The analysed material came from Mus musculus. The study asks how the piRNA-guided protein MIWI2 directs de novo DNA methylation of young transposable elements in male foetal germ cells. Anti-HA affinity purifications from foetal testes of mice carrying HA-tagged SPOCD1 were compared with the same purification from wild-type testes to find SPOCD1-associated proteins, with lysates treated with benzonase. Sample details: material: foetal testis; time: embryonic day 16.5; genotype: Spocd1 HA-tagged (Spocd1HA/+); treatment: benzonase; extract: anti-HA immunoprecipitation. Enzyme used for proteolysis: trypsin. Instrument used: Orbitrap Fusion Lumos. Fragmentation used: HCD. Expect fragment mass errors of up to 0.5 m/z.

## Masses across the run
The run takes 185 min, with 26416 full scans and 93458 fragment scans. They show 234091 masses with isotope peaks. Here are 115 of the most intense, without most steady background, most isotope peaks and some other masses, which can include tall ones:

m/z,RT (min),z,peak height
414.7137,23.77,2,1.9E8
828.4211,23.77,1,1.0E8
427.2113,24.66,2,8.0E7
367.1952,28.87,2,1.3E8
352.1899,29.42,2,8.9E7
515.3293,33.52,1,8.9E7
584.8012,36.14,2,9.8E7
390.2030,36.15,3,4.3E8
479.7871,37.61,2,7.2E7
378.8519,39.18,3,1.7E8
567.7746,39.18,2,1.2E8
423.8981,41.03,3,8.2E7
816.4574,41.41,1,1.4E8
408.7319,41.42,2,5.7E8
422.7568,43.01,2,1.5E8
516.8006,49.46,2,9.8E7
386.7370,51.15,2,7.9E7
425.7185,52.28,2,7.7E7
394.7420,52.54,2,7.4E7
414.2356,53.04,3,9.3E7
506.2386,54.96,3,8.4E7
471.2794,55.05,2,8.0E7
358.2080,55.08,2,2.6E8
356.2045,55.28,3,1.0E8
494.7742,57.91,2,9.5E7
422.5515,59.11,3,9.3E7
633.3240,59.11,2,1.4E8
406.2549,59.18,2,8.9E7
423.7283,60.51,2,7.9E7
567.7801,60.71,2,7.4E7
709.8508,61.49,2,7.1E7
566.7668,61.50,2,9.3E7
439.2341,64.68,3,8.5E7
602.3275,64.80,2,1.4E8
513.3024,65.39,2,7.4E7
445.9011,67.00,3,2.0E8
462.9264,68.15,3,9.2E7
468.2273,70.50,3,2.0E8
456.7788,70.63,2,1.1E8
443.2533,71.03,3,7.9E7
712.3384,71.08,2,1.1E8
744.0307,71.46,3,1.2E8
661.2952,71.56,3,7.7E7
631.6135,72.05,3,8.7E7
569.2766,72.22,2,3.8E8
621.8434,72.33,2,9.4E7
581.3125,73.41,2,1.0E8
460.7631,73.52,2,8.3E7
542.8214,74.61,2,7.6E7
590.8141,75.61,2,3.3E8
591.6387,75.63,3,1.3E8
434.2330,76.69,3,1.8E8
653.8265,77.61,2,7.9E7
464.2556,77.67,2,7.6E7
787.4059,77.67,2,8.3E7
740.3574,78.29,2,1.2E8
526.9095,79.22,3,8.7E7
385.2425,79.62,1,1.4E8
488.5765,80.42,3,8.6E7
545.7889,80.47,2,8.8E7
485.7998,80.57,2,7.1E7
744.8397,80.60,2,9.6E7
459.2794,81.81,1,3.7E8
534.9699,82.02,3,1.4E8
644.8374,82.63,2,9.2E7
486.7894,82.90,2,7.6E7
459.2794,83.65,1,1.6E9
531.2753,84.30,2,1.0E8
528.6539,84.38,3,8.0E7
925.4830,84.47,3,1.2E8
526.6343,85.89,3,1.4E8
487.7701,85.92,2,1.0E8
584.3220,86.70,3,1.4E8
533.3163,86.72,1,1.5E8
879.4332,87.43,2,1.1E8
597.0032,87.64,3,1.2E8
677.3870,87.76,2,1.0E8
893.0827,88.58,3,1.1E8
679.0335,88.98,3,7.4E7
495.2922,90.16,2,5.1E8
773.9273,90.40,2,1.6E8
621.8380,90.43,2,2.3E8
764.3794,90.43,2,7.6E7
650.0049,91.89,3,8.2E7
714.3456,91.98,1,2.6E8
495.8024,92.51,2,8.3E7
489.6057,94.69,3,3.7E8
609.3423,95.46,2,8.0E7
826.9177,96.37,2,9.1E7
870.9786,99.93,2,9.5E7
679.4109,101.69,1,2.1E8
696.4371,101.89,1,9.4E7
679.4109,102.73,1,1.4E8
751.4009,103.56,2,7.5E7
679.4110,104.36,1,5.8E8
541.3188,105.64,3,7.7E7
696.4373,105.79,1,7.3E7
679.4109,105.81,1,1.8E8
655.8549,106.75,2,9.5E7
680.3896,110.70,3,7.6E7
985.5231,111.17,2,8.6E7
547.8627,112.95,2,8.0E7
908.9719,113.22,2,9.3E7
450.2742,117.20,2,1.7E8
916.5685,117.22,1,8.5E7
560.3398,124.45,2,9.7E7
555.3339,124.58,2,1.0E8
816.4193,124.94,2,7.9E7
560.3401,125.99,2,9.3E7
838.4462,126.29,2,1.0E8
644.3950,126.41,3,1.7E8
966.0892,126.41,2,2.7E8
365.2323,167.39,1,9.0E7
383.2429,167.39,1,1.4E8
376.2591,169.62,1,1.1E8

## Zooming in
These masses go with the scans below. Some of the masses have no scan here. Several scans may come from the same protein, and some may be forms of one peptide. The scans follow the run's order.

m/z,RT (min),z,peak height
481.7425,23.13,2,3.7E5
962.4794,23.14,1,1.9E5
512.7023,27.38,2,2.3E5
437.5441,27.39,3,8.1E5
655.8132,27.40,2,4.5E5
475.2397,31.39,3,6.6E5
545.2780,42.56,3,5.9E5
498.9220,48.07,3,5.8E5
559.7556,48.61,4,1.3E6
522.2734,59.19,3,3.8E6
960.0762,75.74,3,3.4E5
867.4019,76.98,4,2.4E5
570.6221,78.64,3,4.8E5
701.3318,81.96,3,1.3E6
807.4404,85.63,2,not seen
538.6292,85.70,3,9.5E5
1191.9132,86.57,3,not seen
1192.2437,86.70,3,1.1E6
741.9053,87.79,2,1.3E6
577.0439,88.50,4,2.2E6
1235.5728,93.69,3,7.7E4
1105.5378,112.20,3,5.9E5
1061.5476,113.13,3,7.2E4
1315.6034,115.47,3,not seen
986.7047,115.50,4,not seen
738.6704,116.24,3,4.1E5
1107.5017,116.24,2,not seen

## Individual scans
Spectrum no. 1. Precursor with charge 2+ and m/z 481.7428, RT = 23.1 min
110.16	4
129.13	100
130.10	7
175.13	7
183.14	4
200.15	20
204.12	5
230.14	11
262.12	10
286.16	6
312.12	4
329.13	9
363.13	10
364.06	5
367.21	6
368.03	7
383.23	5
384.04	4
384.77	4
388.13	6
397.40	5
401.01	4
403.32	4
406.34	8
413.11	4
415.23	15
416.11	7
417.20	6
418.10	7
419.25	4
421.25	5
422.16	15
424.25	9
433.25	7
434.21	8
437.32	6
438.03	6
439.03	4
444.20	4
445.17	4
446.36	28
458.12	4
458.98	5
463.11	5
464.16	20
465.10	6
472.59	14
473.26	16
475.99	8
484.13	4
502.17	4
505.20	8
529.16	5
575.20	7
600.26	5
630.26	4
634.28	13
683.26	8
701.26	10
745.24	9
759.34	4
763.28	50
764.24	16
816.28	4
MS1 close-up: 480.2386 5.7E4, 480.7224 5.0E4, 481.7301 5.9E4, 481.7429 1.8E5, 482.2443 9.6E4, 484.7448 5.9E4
Ions assigned: 262.12: y2; 363.13: y3; 434.21: y4; 505.20: y5; 634.28: y6; 763.28: y7; 446.36: y8^2; 200.15: b2; 329.13: b3; 458.12: b4; 529.16: b5; 600.26: b6; 701.26: b7; 415.23: b8^2; 745.24: y7-18; 183.14: b2-17; 312.12: b3-17; 683.26: b7-18; 472.59: prec-18^2; 764.24: y7+i
Leading candidate: AKEEAATKD (confidence 99%)

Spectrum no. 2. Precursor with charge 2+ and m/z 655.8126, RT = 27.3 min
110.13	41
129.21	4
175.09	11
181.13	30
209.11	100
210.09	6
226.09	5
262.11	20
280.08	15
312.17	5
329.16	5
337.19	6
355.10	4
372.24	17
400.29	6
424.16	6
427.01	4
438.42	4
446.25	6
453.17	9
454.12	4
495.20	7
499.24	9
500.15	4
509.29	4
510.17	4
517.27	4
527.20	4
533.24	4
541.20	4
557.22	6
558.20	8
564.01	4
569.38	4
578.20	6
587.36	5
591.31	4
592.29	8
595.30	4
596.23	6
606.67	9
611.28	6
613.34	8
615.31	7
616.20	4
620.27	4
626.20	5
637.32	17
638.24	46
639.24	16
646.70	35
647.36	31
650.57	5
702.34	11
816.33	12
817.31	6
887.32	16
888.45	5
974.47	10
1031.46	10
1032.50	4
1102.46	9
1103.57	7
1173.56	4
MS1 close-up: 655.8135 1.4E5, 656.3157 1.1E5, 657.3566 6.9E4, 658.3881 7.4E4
Ions assigned: 175.09: y1; 329.16: y3; 400.29: y4; 558.20: y6; 615.31: y7; 702.34: y8; 816.33: y9; 887.32: y10; 974.47: y11; 1031.46: y12; 1102.46: y13; 1173.56: y14; 587.36: y14^2; 209.11: b2; 280.08: b3; 337.19: b4; 424.16: b5; 495.20: b6; 312.17: y3-17; 453.17: y5-18; 541.20: y6-17; 262.11: b3-18; 591.31: b7-18; 592.29: b7-17; 181.13: a2; 646.70: prec-18^2; 817.31: y9+i; 888.45: y10+i; 1032.50: y12+i; 1103.57: y13+i
Leading candidate: HAAGSANSGSAAGPR (confidence 99%)

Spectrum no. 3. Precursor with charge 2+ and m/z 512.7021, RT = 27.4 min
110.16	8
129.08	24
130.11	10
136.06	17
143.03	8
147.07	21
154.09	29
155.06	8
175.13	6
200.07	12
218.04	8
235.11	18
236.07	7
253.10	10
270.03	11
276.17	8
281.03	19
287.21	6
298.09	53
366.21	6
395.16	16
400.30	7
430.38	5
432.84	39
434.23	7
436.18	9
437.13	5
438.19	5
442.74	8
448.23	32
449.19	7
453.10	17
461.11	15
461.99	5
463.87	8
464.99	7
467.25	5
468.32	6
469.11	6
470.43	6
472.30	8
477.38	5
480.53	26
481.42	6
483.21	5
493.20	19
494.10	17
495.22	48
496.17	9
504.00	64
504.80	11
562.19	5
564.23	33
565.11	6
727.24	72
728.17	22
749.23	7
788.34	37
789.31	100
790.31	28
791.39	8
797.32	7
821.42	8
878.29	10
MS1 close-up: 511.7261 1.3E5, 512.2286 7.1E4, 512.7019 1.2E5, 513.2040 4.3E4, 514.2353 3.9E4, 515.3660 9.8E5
Ions assigned: 147.07: y1; 276.17: y2; 436.18: y3; 493.20: y4; 564.23: y5; 727.24: y6; 432.84: y7^2; 298.09: b2; 461.11: b3; 749.23: b6; 878.29: b7; 129.08: y1-18; 270.03: a2; 504.00: prec-18^2; 110.16: immonium H; 136.06: immonium Y; 461.99: b3+i; 565.11: y5+i; 728.17: y6+i
Leading candidate: C[Carbamidomethyl]HYAGC[Carbamidomethyl]EK (confidence 99%)

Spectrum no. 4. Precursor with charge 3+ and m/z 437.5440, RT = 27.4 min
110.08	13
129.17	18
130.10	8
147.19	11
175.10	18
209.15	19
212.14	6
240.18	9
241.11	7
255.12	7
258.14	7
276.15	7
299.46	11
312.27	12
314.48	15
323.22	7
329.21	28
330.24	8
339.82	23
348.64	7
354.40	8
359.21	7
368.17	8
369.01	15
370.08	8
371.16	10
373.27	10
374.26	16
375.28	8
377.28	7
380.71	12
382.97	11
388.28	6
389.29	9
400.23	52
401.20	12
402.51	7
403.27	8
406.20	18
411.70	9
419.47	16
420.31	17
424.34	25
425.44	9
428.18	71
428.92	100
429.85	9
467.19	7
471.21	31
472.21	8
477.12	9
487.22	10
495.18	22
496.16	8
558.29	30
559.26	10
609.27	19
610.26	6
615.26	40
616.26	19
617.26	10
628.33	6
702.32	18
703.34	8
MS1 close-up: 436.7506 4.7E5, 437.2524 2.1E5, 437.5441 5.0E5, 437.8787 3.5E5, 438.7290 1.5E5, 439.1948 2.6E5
The same neutral mass as scan 2, at another charge and at about the same time. Shared peaks include scan 2's b2, b6, y1, y3, y4, y6, y7 and y8.
Ions assigned: 175.10: y1; 329.21: y3; 400.23: y4; 471.21: y5; 558.29: y6; 615.26: y7; 702.32: y8; 209.15: b2; 495.18: b6; 609.27: b7; 348.64: b8^2; 377.28: b9^2; 255.12: y2-17; 406.20: b5-18; 339.82: b8-18^2; 368.17: b9-18^2; 411.70: b10-18^2; 467.19: a6; 110.08: immonium H; 401.20: y4+i; 472.21: y5+i; 496.16: b6+i; 559.26: y6+i; 610.26: b7+i; 616.26: y7+i; 703.34: y8+i
Leading candidate: HAAGSANSGSAAGPR (confidence 99%)

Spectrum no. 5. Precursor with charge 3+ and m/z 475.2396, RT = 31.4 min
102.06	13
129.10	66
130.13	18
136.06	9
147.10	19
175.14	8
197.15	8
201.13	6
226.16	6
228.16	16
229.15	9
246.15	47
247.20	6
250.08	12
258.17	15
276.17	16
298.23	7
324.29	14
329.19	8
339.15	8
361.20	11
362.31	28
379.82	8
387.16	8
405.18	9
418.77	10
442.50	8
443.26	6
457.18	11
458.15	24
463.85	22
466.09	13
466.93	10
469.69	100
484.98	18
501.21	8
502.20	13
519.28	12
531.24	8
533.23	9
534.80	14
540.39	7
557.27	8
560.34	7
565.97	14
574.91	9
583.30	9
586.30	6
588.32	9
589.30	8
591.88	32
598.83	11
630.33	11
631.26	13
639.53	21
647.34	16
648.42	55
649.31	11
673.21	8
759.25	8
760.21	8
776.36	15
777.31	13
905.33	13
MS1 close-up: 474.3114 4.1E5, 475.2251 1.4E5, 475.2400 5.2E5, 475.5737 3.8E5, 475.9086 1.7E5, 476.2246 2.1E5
Ions assigned: 147.10: y1; 276.17: y2; 405.18: y3; 533.23: y4; 647.34: y5; 324.29: y5^2; 776.36: y6; 905.33: y7; 534.80: y8^2; 591.88: y9^2; 519.28: b4; 574.91: b9^2; 129.10: y1-18; 258.17: y2-18; 387.16: y3-18; 379.82: y6-18^2; 339.15: b3-17; 565.97: b9-18^2; 501.21: b8-18^2 or b4-18; 639.53: b10^2 or y10-18^2; 648.42: y10^2 or b5; 136.06: immonium Y
Leading candidate: KLNYEENKEEK (confidence 99%)

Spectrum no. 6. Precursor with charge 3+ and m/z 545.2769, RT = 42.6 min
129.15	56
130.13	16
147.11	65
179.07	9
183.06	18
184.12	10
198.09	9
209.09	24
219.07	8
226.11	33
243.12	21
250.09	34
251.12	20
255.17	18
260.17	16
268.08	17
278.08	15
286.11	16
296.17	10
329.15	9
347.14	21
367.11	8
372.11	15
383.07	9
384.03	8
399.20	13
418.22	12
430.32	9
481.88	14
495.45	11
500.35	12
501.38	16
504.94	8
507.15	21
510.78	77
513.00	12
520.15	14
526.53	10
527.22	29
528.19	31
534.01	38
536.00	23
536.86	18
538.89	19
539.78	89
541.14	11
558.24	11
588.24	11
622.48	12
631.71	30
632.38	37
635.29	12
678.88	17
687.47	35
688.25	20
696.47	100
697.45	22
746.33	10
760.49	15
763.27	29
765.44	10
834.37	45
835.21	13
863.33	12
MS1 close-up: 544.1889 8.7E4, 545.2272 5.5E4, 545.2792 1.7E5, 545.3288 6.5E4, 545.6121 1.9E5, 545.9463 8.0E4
Ions assigned: 147.11: y1; 278.08: y2; 520.15: y4; 635.29: y5; 763.27: y6; 834.37: y7; 481.88: y8^2; 538.89: y9^2; 588.24: y10^2; 631.71: y11^2; 696.47: y12^2; 760.49: y13^2; 243.12: b2; 372.11: b3; 558.24: b5; 500.35: b9^2; 622.48: b11^2; 678.88: b12^2; 129.15: y1-18; 746.33: y6-17; 226.11: b2-17; 835.21: y7+i
Leading candidate: NKESVNKAQDELMK (confidence 99%)

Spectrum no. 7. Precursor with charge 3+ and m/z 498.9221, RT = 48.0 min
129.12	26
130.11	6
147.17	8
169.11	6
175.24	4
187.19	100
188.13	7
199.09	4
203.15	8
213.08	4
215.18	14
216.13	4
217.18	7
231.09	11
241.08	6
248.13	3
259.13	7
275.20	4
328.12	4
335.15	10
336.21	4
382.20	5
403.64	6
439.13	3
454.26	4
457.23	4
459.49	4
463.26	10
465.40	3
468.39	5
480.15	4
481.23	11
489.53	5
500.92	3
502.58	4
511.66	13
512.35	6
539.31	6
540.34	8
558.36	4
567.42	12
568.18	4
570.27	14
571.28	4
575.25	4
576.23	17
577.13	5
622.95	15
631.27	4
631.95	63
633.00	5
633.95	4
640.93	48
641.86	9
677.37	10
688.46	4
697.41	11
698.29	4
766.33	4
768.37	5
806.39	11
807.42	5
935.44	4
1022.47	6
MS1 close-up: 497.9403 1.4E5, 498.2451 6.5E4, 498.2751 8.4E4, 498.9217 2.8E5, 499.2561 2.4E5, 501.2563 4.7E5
Ions assigned: 147.17: y1; 248.13: y2; 335.15: y3; 463.26: y4; 677.37: y6; 806.39: y7; 403.64: y7^2; 935.44: y8; 468.39: y8^2; 1022.47: y9; 511.66: y9^2; 640.93: y11^2; 697.41: y12^2; 215.18: b2; 129.12: y1-18; 231.09: y2-17; 558.36: y5-18; 567.42: y10-18^2; 631.95: y11-18^2; 187.19: a2; 576.23: y5 or y10^2; 807.42: y7+i
Leading candidate: TIEESEETLKSTK (confidence 99%)

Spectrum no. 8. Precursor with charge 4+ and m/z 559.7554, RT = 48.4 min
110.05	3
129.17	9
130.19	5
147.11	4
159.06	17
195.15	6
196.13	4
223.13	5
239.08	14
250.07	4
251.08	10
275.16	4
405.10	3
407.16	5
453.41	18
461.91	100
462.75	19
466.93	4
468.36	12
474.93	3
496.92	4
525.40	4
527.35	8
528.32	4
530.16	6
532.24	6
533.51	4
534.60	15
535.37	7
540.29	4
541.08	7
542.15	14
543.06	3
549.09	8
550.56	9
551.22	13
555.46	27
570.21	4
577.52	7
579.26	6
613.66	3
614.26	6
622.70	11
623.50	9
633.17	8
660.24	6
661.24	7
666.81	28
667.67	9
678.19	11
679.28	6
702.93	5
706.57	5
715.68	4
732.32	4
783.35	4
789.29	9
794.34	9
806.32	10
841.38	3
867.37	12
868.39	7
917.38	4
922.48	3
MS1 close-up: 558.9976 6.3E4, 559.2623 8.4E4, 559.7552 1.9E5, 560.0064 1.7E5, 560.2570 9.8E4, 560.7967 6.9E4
Ions assigned: 147.11: y1; 549.09: y4; 678.19: y5; 806.32: y6; 633.17: y15^3; 666.81: y16^3; 239.08: b2; 579.26: b10^2; 622.70: b11^2; 660.24: y5-18; 789.29: y6-17; 129.17: y1-18 or y2-18^2; 555.46: prec-18^4; 110.05: immonium H; 159.06: immonium W; 679.28: y5+i
Leading candidate: THTGERPFAC[Carbamidomethyl]SWQEC[Carbamidomethyl]NKK (confidence 99%)

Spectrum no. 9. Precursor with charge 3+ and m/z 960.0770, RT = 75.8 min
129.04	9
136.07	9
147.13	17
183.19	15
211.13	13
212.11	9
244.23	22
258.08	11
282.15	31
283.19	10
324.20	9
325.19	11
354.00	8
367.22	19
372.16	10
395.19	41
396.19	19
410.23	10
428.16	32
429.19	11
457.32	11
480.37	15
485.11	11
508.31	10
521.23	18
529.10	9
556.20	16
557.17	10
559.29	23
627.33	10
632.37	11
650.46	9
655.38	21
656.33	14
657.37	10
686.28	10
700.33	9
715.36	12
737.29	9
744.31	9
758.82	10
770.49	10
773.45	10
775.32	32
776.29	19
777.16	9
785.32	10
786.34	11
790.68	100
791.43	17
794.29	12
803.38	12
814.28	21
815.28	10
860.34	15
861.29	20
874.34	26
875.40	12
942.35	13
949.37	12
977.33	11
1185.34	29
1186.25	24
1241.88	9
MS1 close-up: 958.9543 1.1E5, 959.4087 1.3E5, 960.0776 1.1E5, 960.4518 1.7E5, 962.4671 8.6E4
Ions assigned: 147.13: y1; 244.23: y2; 428.16: y4; 559.29: y5; 775.32: y7; 874.34: y8; 258.08: b2; 372.16: b3; 485.11: b4; 556.20: b5; 655.38: b6; 794.29: b14^2; 129.04: y1-18; 410.23: y4-18; 627.33: a6; 429.19: y4+i; 776.29: y7+i; 875.40: y8+i
Leading candidate: C[Carbamidomethyl]PNLAVKEADDDEEADDDVSEMPSPK isolated at M+2 (confidence 90%)

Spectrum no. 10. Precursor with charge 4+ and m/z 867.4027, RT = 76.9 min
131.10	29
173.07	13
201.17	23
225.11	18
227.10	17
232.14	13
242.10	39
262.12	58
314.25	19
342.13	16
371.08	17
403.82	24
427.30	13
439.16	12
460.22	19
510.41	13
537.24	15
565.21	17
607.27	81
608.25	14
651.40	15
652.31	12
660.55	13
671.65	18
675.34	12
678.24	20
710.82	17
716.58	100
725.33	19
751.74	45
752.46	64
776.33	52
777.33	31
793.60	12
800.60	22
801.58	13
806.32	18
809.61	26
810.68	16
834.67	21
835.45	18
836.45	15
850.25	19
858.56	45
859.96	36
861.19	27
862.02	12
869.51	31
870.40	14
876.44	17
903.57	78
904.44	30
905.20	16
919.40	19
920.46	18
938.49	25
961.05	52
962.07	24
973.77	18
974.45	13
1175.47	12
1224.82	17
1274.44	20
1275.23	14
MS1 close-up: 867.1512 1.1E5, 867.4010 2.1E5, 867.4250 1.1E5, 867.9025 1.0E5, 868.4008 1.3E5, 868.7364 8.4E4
Ions assigned: 262.12: y2; 675.34: y6; 776.33: y7; 751.74: y13^2; 809.61: y14^2; 859.96: y15^2; 903.57: y16^2; 961.05: y17^2; 716.58: y19^3; 1175.47: y21^2; 1224.82: y22^2; 1274.44: y23^2; 242.10: b2; 371.08: b3; 806.32: b7; 403.82: b7^2; 919.40: b8; 460.22: b8^2; 660.55: b12^2; 225.11: b2-17; 651.40: b6-18 or b12-18^2; 777.33: y7+i
Leading candidate: LQELNAHIVVSDPEDSTDC[Carbamidomethyl]PRTPDTPNSDSR isolated at M+1 (confidence 99%)

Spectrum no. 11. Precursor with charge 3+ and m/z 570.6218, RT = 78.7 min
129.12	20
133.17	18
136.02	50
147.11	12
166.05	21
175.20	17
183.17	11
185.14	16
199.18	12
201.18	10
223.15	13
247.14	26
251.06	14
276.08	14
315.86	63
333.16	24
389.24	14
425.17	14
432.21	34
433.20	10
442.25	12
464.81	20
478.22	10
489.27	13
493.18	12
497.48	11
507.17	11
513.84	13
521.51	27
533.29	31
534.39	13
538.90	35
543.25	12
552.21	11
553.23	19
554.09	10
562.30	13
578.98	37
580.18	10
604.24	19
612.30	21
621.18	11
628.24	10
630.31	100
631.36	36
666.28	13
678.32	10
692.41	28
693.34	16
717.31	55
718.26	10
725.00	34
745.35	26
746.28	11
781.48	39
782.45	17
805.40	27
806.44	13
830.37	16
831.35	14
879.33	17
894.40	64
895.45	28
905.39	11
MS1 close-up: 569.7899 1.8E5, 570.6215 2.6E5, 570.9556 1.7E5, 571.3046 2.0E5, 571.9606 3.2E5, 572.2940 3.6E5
Ions assigned: 175.20: y1; 333.16: y3; 432.21: y4; 533.29: y5; 630.31: y6; 315.86: y6^2; 745.35: y7; 905.39: y8; 251.06: b2; 692.41: b6; 805.40: b7; 725.00: b13^2; 612.30: y6-18; 604.24: b5-17; 223.15: a2; 136.02: immonium Y; 433.20: y4+i; 534.39: y5+i; 631.36: y6+i; 693.34: b6+i; 746.28: y7+i; 806.44: b7+i
Leading candidate: YSLKEALC[Carbamidomethyl]DPTVASR (confidence 99%)

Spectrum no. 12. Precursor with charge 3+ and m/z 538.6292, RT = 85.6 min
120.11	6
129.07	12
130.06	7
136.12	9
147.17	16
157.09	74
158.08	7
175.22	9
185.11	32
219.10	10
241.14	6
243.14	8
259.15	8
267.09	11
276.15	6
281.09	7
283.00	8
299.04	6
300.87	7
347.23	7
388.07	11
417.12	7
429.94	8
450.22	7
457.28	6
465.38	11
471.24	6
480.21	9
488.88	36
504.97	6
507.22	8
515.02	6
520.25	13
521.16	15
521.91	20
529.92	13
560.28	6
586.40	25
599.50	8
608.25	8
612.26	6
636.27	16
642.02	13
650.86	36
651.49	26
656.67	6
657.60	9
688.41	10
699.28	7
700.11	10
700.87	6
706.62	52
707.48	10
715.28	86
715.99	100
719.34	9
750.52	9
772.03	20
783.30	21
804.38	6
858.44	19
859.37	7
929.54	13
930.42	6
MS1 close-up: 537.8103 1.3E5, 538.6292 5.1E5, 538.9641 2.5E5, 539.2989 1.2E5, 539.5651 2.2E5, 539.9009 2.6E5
Ions assigned: 147.17: y1; 276.15: y2; 347.23: y3; 560.28: y5; 688.41: y6; 858.44: y8; 429.94: y8^2; 929.54: y9; 465.38: y9^2; 521.91: y10^2; 586.40: y11^2; 650.86: y12^2; 715.28: y13^2; 772.03: y14^2; 185.11: b2; 129.07: y1-18; 259.15: y2-17; 642.02: y12-18^2; 157.09: a2; 859.37: y8+i; 930.42: y9+i
Leading candidate: ALEEELAGLKNVAEK (confidence 99%)

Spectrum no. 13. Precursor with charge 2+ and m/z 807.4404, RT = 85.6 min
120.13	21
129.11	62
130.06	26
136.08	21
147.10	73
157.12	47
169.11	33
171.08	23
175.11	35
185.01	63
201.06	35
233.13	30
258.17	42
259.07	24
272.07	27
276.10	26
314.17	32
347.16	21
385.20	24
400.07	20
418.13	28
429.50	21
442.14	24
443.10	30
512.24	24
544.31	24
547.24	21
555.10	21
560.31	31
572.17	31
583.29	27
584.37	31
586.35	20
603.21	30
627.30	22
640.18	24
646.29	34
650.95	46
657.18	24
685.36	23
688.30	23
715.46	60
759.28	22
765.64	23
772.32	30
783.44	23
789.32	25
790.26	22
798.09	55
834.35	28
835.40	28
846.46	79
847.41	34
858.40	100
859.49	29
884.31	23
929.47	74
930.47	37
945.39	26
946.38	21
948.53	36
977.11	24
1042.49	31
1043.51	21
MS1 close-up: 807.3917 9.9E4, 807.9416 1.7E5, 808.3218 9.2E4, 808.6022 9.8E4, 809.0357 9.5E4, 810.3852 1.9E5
The same neutral mass as scan 12, in a different charge state and at about the same time. Recurring here: scan 12's y5, y6, y8, y9, y11^2, y12^2, y13^2 and y14^2.
Ions assigned: 147.10: y1; 276.10: y2; 347.16: y3; 560.31: y5; 688.30: y6; 858.40: y8; 929.47: y9; 1042.49: y10; 586.35: y11^2; 650.95: y12^2; 715.46: y13^2; 772.32: y14^2; 185.01: b2; 314.17: b3; 443.10: b4; 572.17: b5; 685.36: b6; 129.11: y1-18; 783.44: y7-18; 157.12: a2; 657.18: a6; 798.09: prec-18^2; 859.49: y8+i; 930.47: y9+i; 1043.51: y10+i
Leading candidate: ALEEELAGLKNVAEK (confidence 99%)

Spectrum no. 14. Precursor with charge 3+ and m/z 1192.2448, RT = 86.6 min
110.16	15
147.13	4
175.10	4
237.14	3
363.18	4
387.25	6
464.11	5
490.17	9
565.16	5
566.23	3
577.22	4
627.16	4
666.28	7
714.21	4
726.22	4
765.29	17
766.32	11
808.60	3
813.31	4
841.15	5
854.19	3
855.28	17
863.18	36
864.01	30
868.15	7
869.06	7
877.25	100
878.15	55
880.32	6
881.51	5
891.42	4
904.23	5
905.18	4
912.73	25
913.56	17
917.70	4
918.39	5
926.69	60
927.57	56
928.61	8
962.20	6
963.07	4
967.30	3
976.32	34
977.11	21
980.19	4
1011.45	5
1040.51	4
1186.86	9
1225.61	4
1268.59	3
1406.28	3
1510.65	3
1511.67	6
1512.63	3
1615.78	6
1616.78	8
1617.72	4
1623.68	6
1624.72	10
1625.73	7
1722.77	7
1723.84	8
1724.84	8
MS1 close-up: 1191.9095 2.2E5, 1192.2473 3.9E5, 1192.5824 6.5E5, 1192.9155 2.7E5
Ions assigned: 175.10: y1; 363.18: y3; 464.11: y4; 666.28: y6; 765.29: y7; 880.32: y8; 1011.45: y9; 1510.65: y15; 1623.68: y16; 1722.77: y17; 980.19: y19^2; 387.25: b3; 1615.78: b15; 808.60: b15^2; 877.25: b16^2; 926.69: b17^2; 976.32: b18^2; 855.28: b8 or b25^3; 110.16: immonium H; 1723.84: y17+i
Leading candidate: TERPVNSAALSPNYDHVVLGGGQEAMDVTTTSTR isolated at M+1 (confidence 40%) or TERPVN[Deamidated]SAALSPNYDHVVLGGGQEAMDVTTTSTR (confidence 30%) or TERPVNSAALSPN[Deamidated]YDHVVLGGGQEAMDVTTTSTR (confidence 5%) or something else (confidence 25%)

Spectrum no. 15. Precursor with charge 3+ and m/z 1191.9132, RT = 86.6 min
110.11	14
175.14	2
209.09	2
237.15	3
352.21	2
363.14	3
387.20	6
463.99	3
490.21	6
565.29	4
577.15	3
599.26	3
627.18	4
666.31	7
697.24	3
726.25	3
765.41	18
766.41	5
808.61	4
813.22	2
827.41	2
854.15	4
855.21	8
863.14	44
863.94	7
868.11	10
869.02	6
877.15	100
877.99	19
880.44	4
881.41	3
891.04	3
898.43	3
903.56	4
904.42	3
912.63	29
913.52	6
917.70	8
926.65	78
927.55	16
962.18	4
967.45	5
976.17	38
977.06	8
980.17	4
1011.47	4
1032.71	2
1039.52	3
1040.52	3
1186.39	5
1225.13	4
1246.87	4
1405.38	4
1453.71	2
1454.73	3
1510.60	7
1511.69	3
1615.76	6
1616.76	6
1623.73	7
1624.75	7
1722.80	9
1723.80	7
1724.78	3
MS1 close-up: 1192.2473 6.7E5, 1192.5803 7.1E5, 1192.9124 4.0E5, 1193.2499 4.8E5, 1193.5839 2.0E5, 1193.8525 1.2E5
Ions assigned: 175.14: y1; 363.14: y3; 666.31: y6; 765.41: y7; 880.44: y8; 1011.47: y9; 1453.71: y14; 1510.60: y15; 1623.73: y16; 1722.80: y17; 980.17: y19^2; 387.20: b3; 697.24: b6; 1039.52: b10; 1615.76: b15; 808.61: b15^2; 877.15: b16^2; 926.65: b17^2; 976.17: b18^2; 1032.71: b19^2; 1405.38: b27^2; 1454.73: b28^2; 868.11: b16-18^2; 827.41: a8; 898.43: a9; 855.21: b25^3 or b8; 110.11: immonium H; 1511.69: y15+i; 1616.76: b15+i; 1624.75: y16+i; 1723.80: y17+i
Leading candidate: TERPVNSAALSPNYDHVVLGGGQEAMDVTTTSTR (confidence 99%)

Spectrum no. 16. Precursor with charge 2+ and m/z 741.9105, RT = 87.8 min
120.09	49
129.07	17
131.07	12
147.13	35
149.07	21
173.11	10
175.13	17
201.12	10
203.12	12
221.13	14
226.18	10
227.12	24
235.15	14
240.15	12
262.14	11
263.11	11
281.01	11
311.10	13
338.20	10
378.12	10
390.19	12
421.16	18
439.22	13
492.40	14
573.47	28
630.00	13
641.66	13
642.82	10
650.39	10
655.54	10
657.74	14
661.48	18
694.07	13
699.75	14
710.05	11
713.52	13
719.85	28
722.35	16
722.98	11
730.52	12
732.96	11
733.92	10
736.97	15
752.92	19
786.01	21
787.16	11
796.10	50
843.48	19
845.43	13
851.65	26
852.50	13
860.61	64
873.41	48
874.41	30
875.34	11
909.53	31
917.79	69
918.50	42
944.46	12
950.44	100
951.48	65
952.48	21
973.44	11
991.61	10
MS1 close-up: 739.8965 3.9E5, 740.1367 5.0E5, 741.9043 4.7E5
Ions assigned: 147.13: y1; 262.14: y2; 390.19: y3; 730.52: y6; 845.43: y7; 973.44: y8; 573.47: y10^2; 630.00: y11^2; 338.20: b3; 439.22: b4; 129.07: y1-18; 421.16: b4-18; 492.40: b5-18; 732.96: prec-18^2
Leading candidate: [Gln->pyro-Glu]-QIITAQDNIIKDK (confidence 90%)

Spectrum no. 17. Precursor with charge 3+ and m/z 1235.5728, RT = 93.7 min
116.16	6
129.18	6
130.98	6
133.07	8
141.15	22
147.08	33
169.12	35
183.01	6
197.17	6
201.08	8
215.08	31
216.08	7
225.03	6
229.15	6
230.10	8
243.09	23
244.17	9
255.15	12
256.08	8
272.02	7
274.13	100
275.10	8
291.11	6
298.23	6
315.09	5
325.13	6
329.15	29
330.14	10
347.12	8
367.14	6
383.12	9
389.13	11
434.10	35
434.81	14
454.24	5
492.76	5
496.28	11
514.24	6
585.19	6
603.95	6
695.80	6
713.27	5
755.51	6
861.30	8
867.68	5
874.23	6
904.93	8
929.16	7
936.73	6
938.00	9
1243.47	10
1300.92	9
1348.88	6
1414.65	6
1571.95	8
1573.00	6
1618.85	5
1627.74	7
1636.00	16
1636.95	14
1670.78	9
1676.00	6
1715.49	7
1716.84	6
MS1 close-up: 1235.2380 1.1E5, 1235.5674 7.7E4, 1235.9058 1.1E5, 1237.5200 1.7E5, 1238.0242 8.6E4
Ions assigned: 274.13: y3; 434.10: y4; 243.09: b2; 514.24: b5; 585.19: b6; 713.27: b7; 1243.47: b23^2; 1300.92: b24^2; 1636.00: b31^2; 225.03: b2-18; 496.28: b5-18; 215.08: a2
Leading candidate: EILGTAQSVGC[Carbamidomethyl]NVDGRHPHDIIDDINSGAVEC[Carbamidomethyl]PAS isolated at M+1 (confidence 70%) or EILGTAQSVGC[Carbamidomethyl]N[Deamidated]VDGRHPHDIIDDINSGAVEC[Carbamidomethyl]PAS (confidence 10%) or EILGTAQSVGC[Carbamidomethyl]NVDGRHPHDIIDDIN[Deamidated]SGAVEC[Carbamidomethyl]PAS (confidence 5%) or something else (confidence 15%)

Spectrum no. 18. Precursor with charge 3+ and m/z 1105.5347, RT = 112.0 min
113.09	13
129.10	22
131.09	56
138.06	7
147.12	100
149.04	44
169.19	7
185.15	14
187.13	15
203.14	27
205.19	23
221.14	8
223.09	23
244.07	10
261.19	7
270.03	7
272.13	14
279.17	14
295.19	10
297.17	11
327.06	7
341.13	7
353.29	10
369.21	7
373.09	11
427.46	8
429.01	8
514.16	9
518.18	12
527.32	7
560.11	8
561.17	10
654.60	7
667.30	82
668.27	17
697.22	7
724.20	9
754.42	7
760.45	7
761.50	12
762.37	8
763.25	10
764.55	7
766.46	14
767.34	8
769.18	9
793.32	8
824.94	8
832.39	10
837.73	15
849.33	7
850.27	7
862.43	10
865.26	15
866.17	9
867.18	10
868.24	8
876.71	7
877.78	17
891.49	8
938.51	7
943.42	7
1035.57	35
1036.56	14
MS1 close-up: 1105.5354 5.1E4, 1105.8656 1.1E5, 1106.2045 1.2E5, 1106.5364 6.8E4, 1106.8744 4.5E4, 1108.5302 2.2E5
Ions assigned: 272.13: y2; 667.30: y6; 766.46: y7; 938.51: y9; 1035.57: y10; 185.15: b2; 763.25: b8; 891.49: b10; 668.27: y6+i; 767.34: y7+i; 1036.56: y10+i
Leading candidate: LAMDFGGAGAAQQGLTDSC[Carbamidomethyl]QSGGVPTAVPNLAPR (confidence 90%)

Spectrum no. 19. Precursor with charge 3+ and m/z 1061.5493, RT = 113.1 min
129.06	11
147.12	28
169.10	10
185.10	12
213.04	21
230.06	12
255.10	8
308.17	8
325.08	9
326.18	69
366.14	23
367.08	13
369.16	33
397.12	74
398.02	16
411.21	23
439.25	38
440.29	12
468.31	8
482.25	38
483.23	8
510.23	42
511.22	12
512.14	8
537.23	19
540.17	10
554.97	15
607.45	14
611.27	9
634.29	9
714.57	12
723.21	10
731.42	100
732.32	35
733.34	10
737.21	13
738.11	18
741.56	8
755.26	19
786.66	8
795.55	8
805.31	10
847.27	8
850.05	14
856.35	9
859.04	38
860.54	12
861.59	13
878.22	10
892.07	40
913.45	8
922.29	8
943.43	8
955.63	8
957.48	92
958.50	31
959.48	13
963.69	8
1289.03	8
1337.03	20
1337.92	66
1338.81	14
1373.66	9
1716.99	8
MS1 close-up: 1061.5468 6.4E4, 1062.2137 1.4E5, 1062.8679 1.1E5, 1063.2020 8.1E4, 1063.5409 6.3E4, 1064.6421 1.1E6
Ions assigned: 369.16: y3; 185.10: y3^2; 440.29: y4; 537.23: y5; 634.29: y6; 731.42: y7; 366.14: y7^2; 860.54: y8; 957.48: y9; 1289.03: y24^2; 1337.03: y25^2; 892.07: y25^3; 326.18: b3; 439.25: b4; 510.23: b5; 607.45: b6; 861.59: b17^2; 255.10: y2-17; 308.17: b3-18; 411.21: a4; 482.25: a5; 511.22: b5+i; 732.32: y7+i; 958.50: y9+i
Leading candidate: IPDLAPPASDSTVTKLDFDLEPEPPPAPPR (confidence 90%)

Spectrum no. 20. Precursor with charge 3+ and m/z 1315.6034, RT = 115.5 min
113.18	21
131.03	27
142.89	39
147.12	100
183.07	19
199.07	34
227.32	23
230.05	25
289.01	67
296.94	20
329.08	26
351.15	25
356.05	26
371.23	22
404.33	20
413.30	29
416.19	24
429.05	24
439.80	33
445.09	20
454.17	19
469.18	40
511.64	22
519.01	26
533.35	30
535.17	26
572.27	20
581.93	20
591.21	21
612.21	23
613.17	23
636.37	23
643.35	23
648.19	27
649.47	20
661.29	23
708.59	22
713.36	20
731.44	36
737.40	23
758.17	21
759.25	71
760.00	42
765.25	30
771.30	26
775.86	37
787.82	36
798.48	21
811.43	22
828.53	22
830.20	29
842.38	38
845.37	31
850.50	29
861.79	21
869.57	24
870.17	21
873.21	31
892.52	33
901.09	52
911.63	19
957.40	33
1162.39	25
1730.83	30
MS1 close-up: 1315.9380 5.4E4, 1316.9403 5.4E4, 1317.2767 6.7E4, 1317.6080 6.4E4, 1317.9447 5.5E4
Ions assigned: 289.01: y2; 519.01: y4; 648.19: y5; 775.86: y6; 533.35: y8^2; 1162.39: y9; 581.93: y9^2; 787.82: y13^2; 199.07: b2; 759.25: b8; 830.20: b9; 901.09: b10; 850.50: b17^2; 758.17: y6-18; 613.17: b6-18
Leading candidate: VVDTESGAAAAVEKLEEVTAGTQLGPEEPC[Carbamidomethyl]EQEDDNR isolated at M+1 (confidence 90%)

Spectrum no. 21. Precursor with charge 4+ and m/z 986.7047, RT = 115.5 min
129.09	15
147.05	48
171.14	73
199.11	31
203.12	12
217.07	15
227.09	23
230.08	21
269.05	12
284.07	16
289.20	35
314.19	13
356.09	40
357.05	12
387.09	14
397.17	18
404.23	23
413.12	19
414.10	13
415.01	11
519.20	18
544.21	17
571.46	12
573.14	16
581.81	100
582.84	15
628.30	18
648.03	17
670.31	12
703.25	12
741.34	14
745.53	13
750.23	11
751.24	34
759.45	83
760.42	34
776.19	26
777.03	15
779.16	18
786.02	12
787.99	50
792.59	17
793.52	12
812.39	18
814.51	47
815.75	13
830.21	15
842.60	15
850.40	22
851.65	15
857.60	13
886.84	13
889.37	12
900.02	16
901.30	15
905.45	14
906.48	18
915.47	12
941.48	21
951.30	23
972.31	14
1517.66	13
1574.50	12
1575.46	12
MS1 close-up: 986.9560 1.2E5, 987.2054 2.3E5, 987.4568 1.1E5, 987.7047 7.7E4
Ions assigned: 289.20: y2; 404.23: y3; 519.20: y4; 776.19: y6; 905.45: y7; 581.81: y9^2; 1517.66: y12; 1574.50: y13; 787.99: y13^2; 915.47: y24^3; 199.11: b2; 314.19: b3; 544.21: b5; 901.30: b10; 786.02: b16^2; 850.40: b17^2; 900.02: b18^2; 397.17: b4-18; 670.31: b7-18; 741.34: b8-18; 812.39: b9-18; 941.48: b19-18^2; 171.14: a2; 759.45: b8 or y12^2; 777.03: y6+i; 1575.46: y13+i
Leading candidate: VVDTESGAAAAVEKLEEVTAGTQLGPEEPC[Carbamidomethyl]EQEDDNR (confidence 99%)

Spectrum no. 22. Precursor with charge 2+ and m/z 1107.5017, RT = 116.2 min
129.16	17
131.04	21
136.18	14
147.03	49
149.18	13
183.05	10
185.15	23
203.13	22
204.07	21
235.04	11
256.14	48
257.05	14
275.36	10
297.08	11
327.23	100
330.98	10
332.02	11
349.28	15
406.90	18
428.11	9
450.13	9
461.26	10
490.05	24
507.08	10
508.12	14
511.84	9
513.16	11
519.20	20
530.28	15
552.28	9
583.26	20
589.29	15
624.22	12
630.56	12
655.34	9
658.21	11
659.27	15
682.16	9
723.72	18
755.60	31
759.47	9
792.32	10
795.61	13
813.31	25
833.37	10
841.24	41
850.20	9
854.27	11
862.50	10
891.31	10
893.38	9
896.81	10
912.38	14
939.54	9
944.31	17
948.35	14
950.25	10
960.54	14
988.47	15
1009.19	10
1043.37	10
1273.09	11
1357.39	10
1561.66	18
Ions assigned: 349.28: y3; 583.26: y5; 755.60: y13^2; 185.15: b2; 256.14: b3; 327.23: b4; 589.29: b6; 841.24: b8; 988.47: b9; 530.28: b10^2; 960.54: a9; 813.31: a8 or y14^2; 136.18: immonium Y
Leading candidate: [Acetyl]-AAAAYVDHFAAEC[Carbamidomethyl]LVSM[Oxidation]SSR (confidence 99%)

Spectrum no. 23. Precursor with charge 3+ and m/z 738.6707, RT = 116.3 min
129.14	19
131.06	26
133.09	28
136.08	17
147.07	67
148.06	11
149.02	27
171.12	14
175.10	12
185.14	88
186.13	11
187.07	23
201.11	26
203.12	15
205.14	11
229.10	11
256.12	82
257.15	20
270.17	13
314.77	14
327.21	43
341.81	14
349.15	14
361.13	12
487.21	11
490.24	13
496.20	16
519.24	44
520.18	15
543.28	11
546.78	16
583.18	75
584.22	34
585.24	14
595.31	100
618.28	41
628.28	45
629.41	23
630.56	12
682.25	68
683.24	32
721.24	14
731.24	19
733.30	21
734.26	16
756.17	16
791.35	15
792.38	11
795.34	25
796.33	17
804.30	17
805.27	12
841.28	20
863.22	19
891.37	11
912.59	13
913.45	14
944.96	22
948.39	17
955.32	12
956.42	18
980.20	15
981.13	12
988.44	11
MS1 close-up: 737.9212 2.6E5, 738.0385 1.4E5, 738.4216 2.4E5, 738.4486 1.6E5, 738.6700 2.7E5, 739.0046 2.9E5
Same neutral mass as scan 22, at another charge and at about the same time. The peaks in common include that scan's b2, b3, b4, b8, b9, y3 and y5.
Ions assigned: 175.10: y1; 349.15: y3; 496.20: y4; 583.18: y5; 682.25: y6; 341.81: y6^2; 795.34: y7; 955.32: y8; 980.20: y17^2; 185.14: b2; 256.12: b3; 327.21: b4; 490.24: b5; 841.28: b8; 988.44: b9; 136.08: immonium Y; 584.22: y5+i; 683.24: y6+i
Leading candidate: [Acetyl]-AAAAYVDHFAAEC[Carbamidomethyl]LVSM[Oxidation]SSR (confidence 99%)

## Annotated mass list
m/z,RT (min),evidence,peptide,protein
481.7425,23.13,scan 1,AKEEAATKD,Dnmt1
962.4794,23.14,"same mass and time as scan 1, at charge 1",AKEEAATKD,Dnmt1
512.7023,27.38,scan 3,C[Carbamidomethyl]HYAGC[Carbamidomethyl]EK,Klf13
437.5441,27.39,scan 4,HAAGSANSGSAAGPR,Fam89b
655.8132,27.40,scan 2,HAAGSANSGSAAGPR,Fam89b
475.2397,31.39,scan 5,KLNYEENKEEK,Smc2
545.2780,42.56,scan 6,NKESVNKAQDELMK,Smc2
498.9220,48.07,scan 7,TIEESEETLKSTK,Smc2
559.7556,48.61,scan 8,THTGERPFAC[Carbamidomethyl]SWQEC[Carbamidomethyl]NKK,Klf13
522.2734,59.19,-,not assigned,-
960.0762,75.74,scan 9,C[Carbamidomethyl]PNLAVKEADDDEEADDDVSEMPSPK isolated at M+2,Dnmt1
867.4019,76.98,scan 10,LQELNAHIVVSDPEDSTDC[Carbamidomethyl]PRTPDTPNSDSR isolated at M+1,Pkn2
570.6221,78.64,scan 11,YSLKEALC[Carbamidomethyl]DPTVASR,Pelo
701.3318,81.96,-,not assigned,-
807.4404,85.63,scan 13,ALEEELAGLKNVAEK,Smc2
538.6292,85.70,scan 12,ALEEELAGLKNVAEK,Smc2
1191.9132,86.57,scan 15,TERPVNSAALSPNYDHVVLGGGQEAMDVTTTSTR,Eif3i
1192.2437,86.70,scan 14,TERPVNSAALSPNYDHVVLGGGQEAMDVTTTSTR isolated at M+1 (only a guess),"Eif3i, if the peptide is right"
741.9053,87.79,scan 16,[Gln->pyro-Glu]-QIITAQDNIIKDK,Smc2
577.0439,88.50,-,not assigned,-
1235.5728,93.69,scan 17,EILGTAQSVGC[Carbamidomethyl]NVDGRHPHDIIDDINSGAVEC[Carbamidomethyl]PAS isolated at M+1 (uncertain),"Rpl12, if the peptide is right"
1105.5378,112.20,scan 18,LAMDFGGAGAAQQGLTDSC[Carbamidomethyl]QSGGVPTAVPNLAPR,Pabpc4
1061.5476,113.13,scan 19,IPDLAPPASDSTVTKLDFDLEPEPPPAPPR,Pkn2
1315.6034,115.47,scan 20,VVDTESGAAAAVEKLEEVTAGTQLGPEEPC[Carbamidomethyl]EQEDDNR isolated at M+1,Dnmt1
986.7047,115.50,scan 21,VVDTESGAAAAVEKLEEVTAGTQLGPEEPC[Carbamidomethyl]EQEDDNR,Dnmt1
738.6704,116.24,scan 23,[Acetyl]-AAAAYVDHFAAEC[Carbamidomethyl]LVSM[Oxidation]SSR,Klf13
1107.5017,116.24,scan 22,[Acetyl]-AAAAYVDHFAAEC[Carbamidomethyl]LVSM[Oxidation]SSR,Klf13

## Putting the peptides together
- Scans 1, 9, 20 and 21: 3 peptides of DNA (cytosine-5)-methyltransferase 1 (Dnmt1, P13864). These scans cover residues 203-239, 694-719 and 1612-1620 of its 1620 residues.
- Scans 3, 8, 22 and 23: 3 peptides of Krueppel-like factor 13 (Klf13, Q9JJZ6). These scans cover residues 2-21, 170-177 and 191-208 of its 289 residues.
- Scans 5, 6, 7, 12, 13 and 16: 5 peptides of Structural maintenance of chromosomes protein 2 (Smc2, Q8CG48). These scans cover residues 467-477, 697-711, 751-763, 864-877 and 880-892 of its 1191 residues.
- Scans 10 and 19: 2 peptides of Serine/threonine-protein kinase N2 (Pkn2, Q8BWW9). These scans cover residues 100-130 and 550-579 of its 983 residues.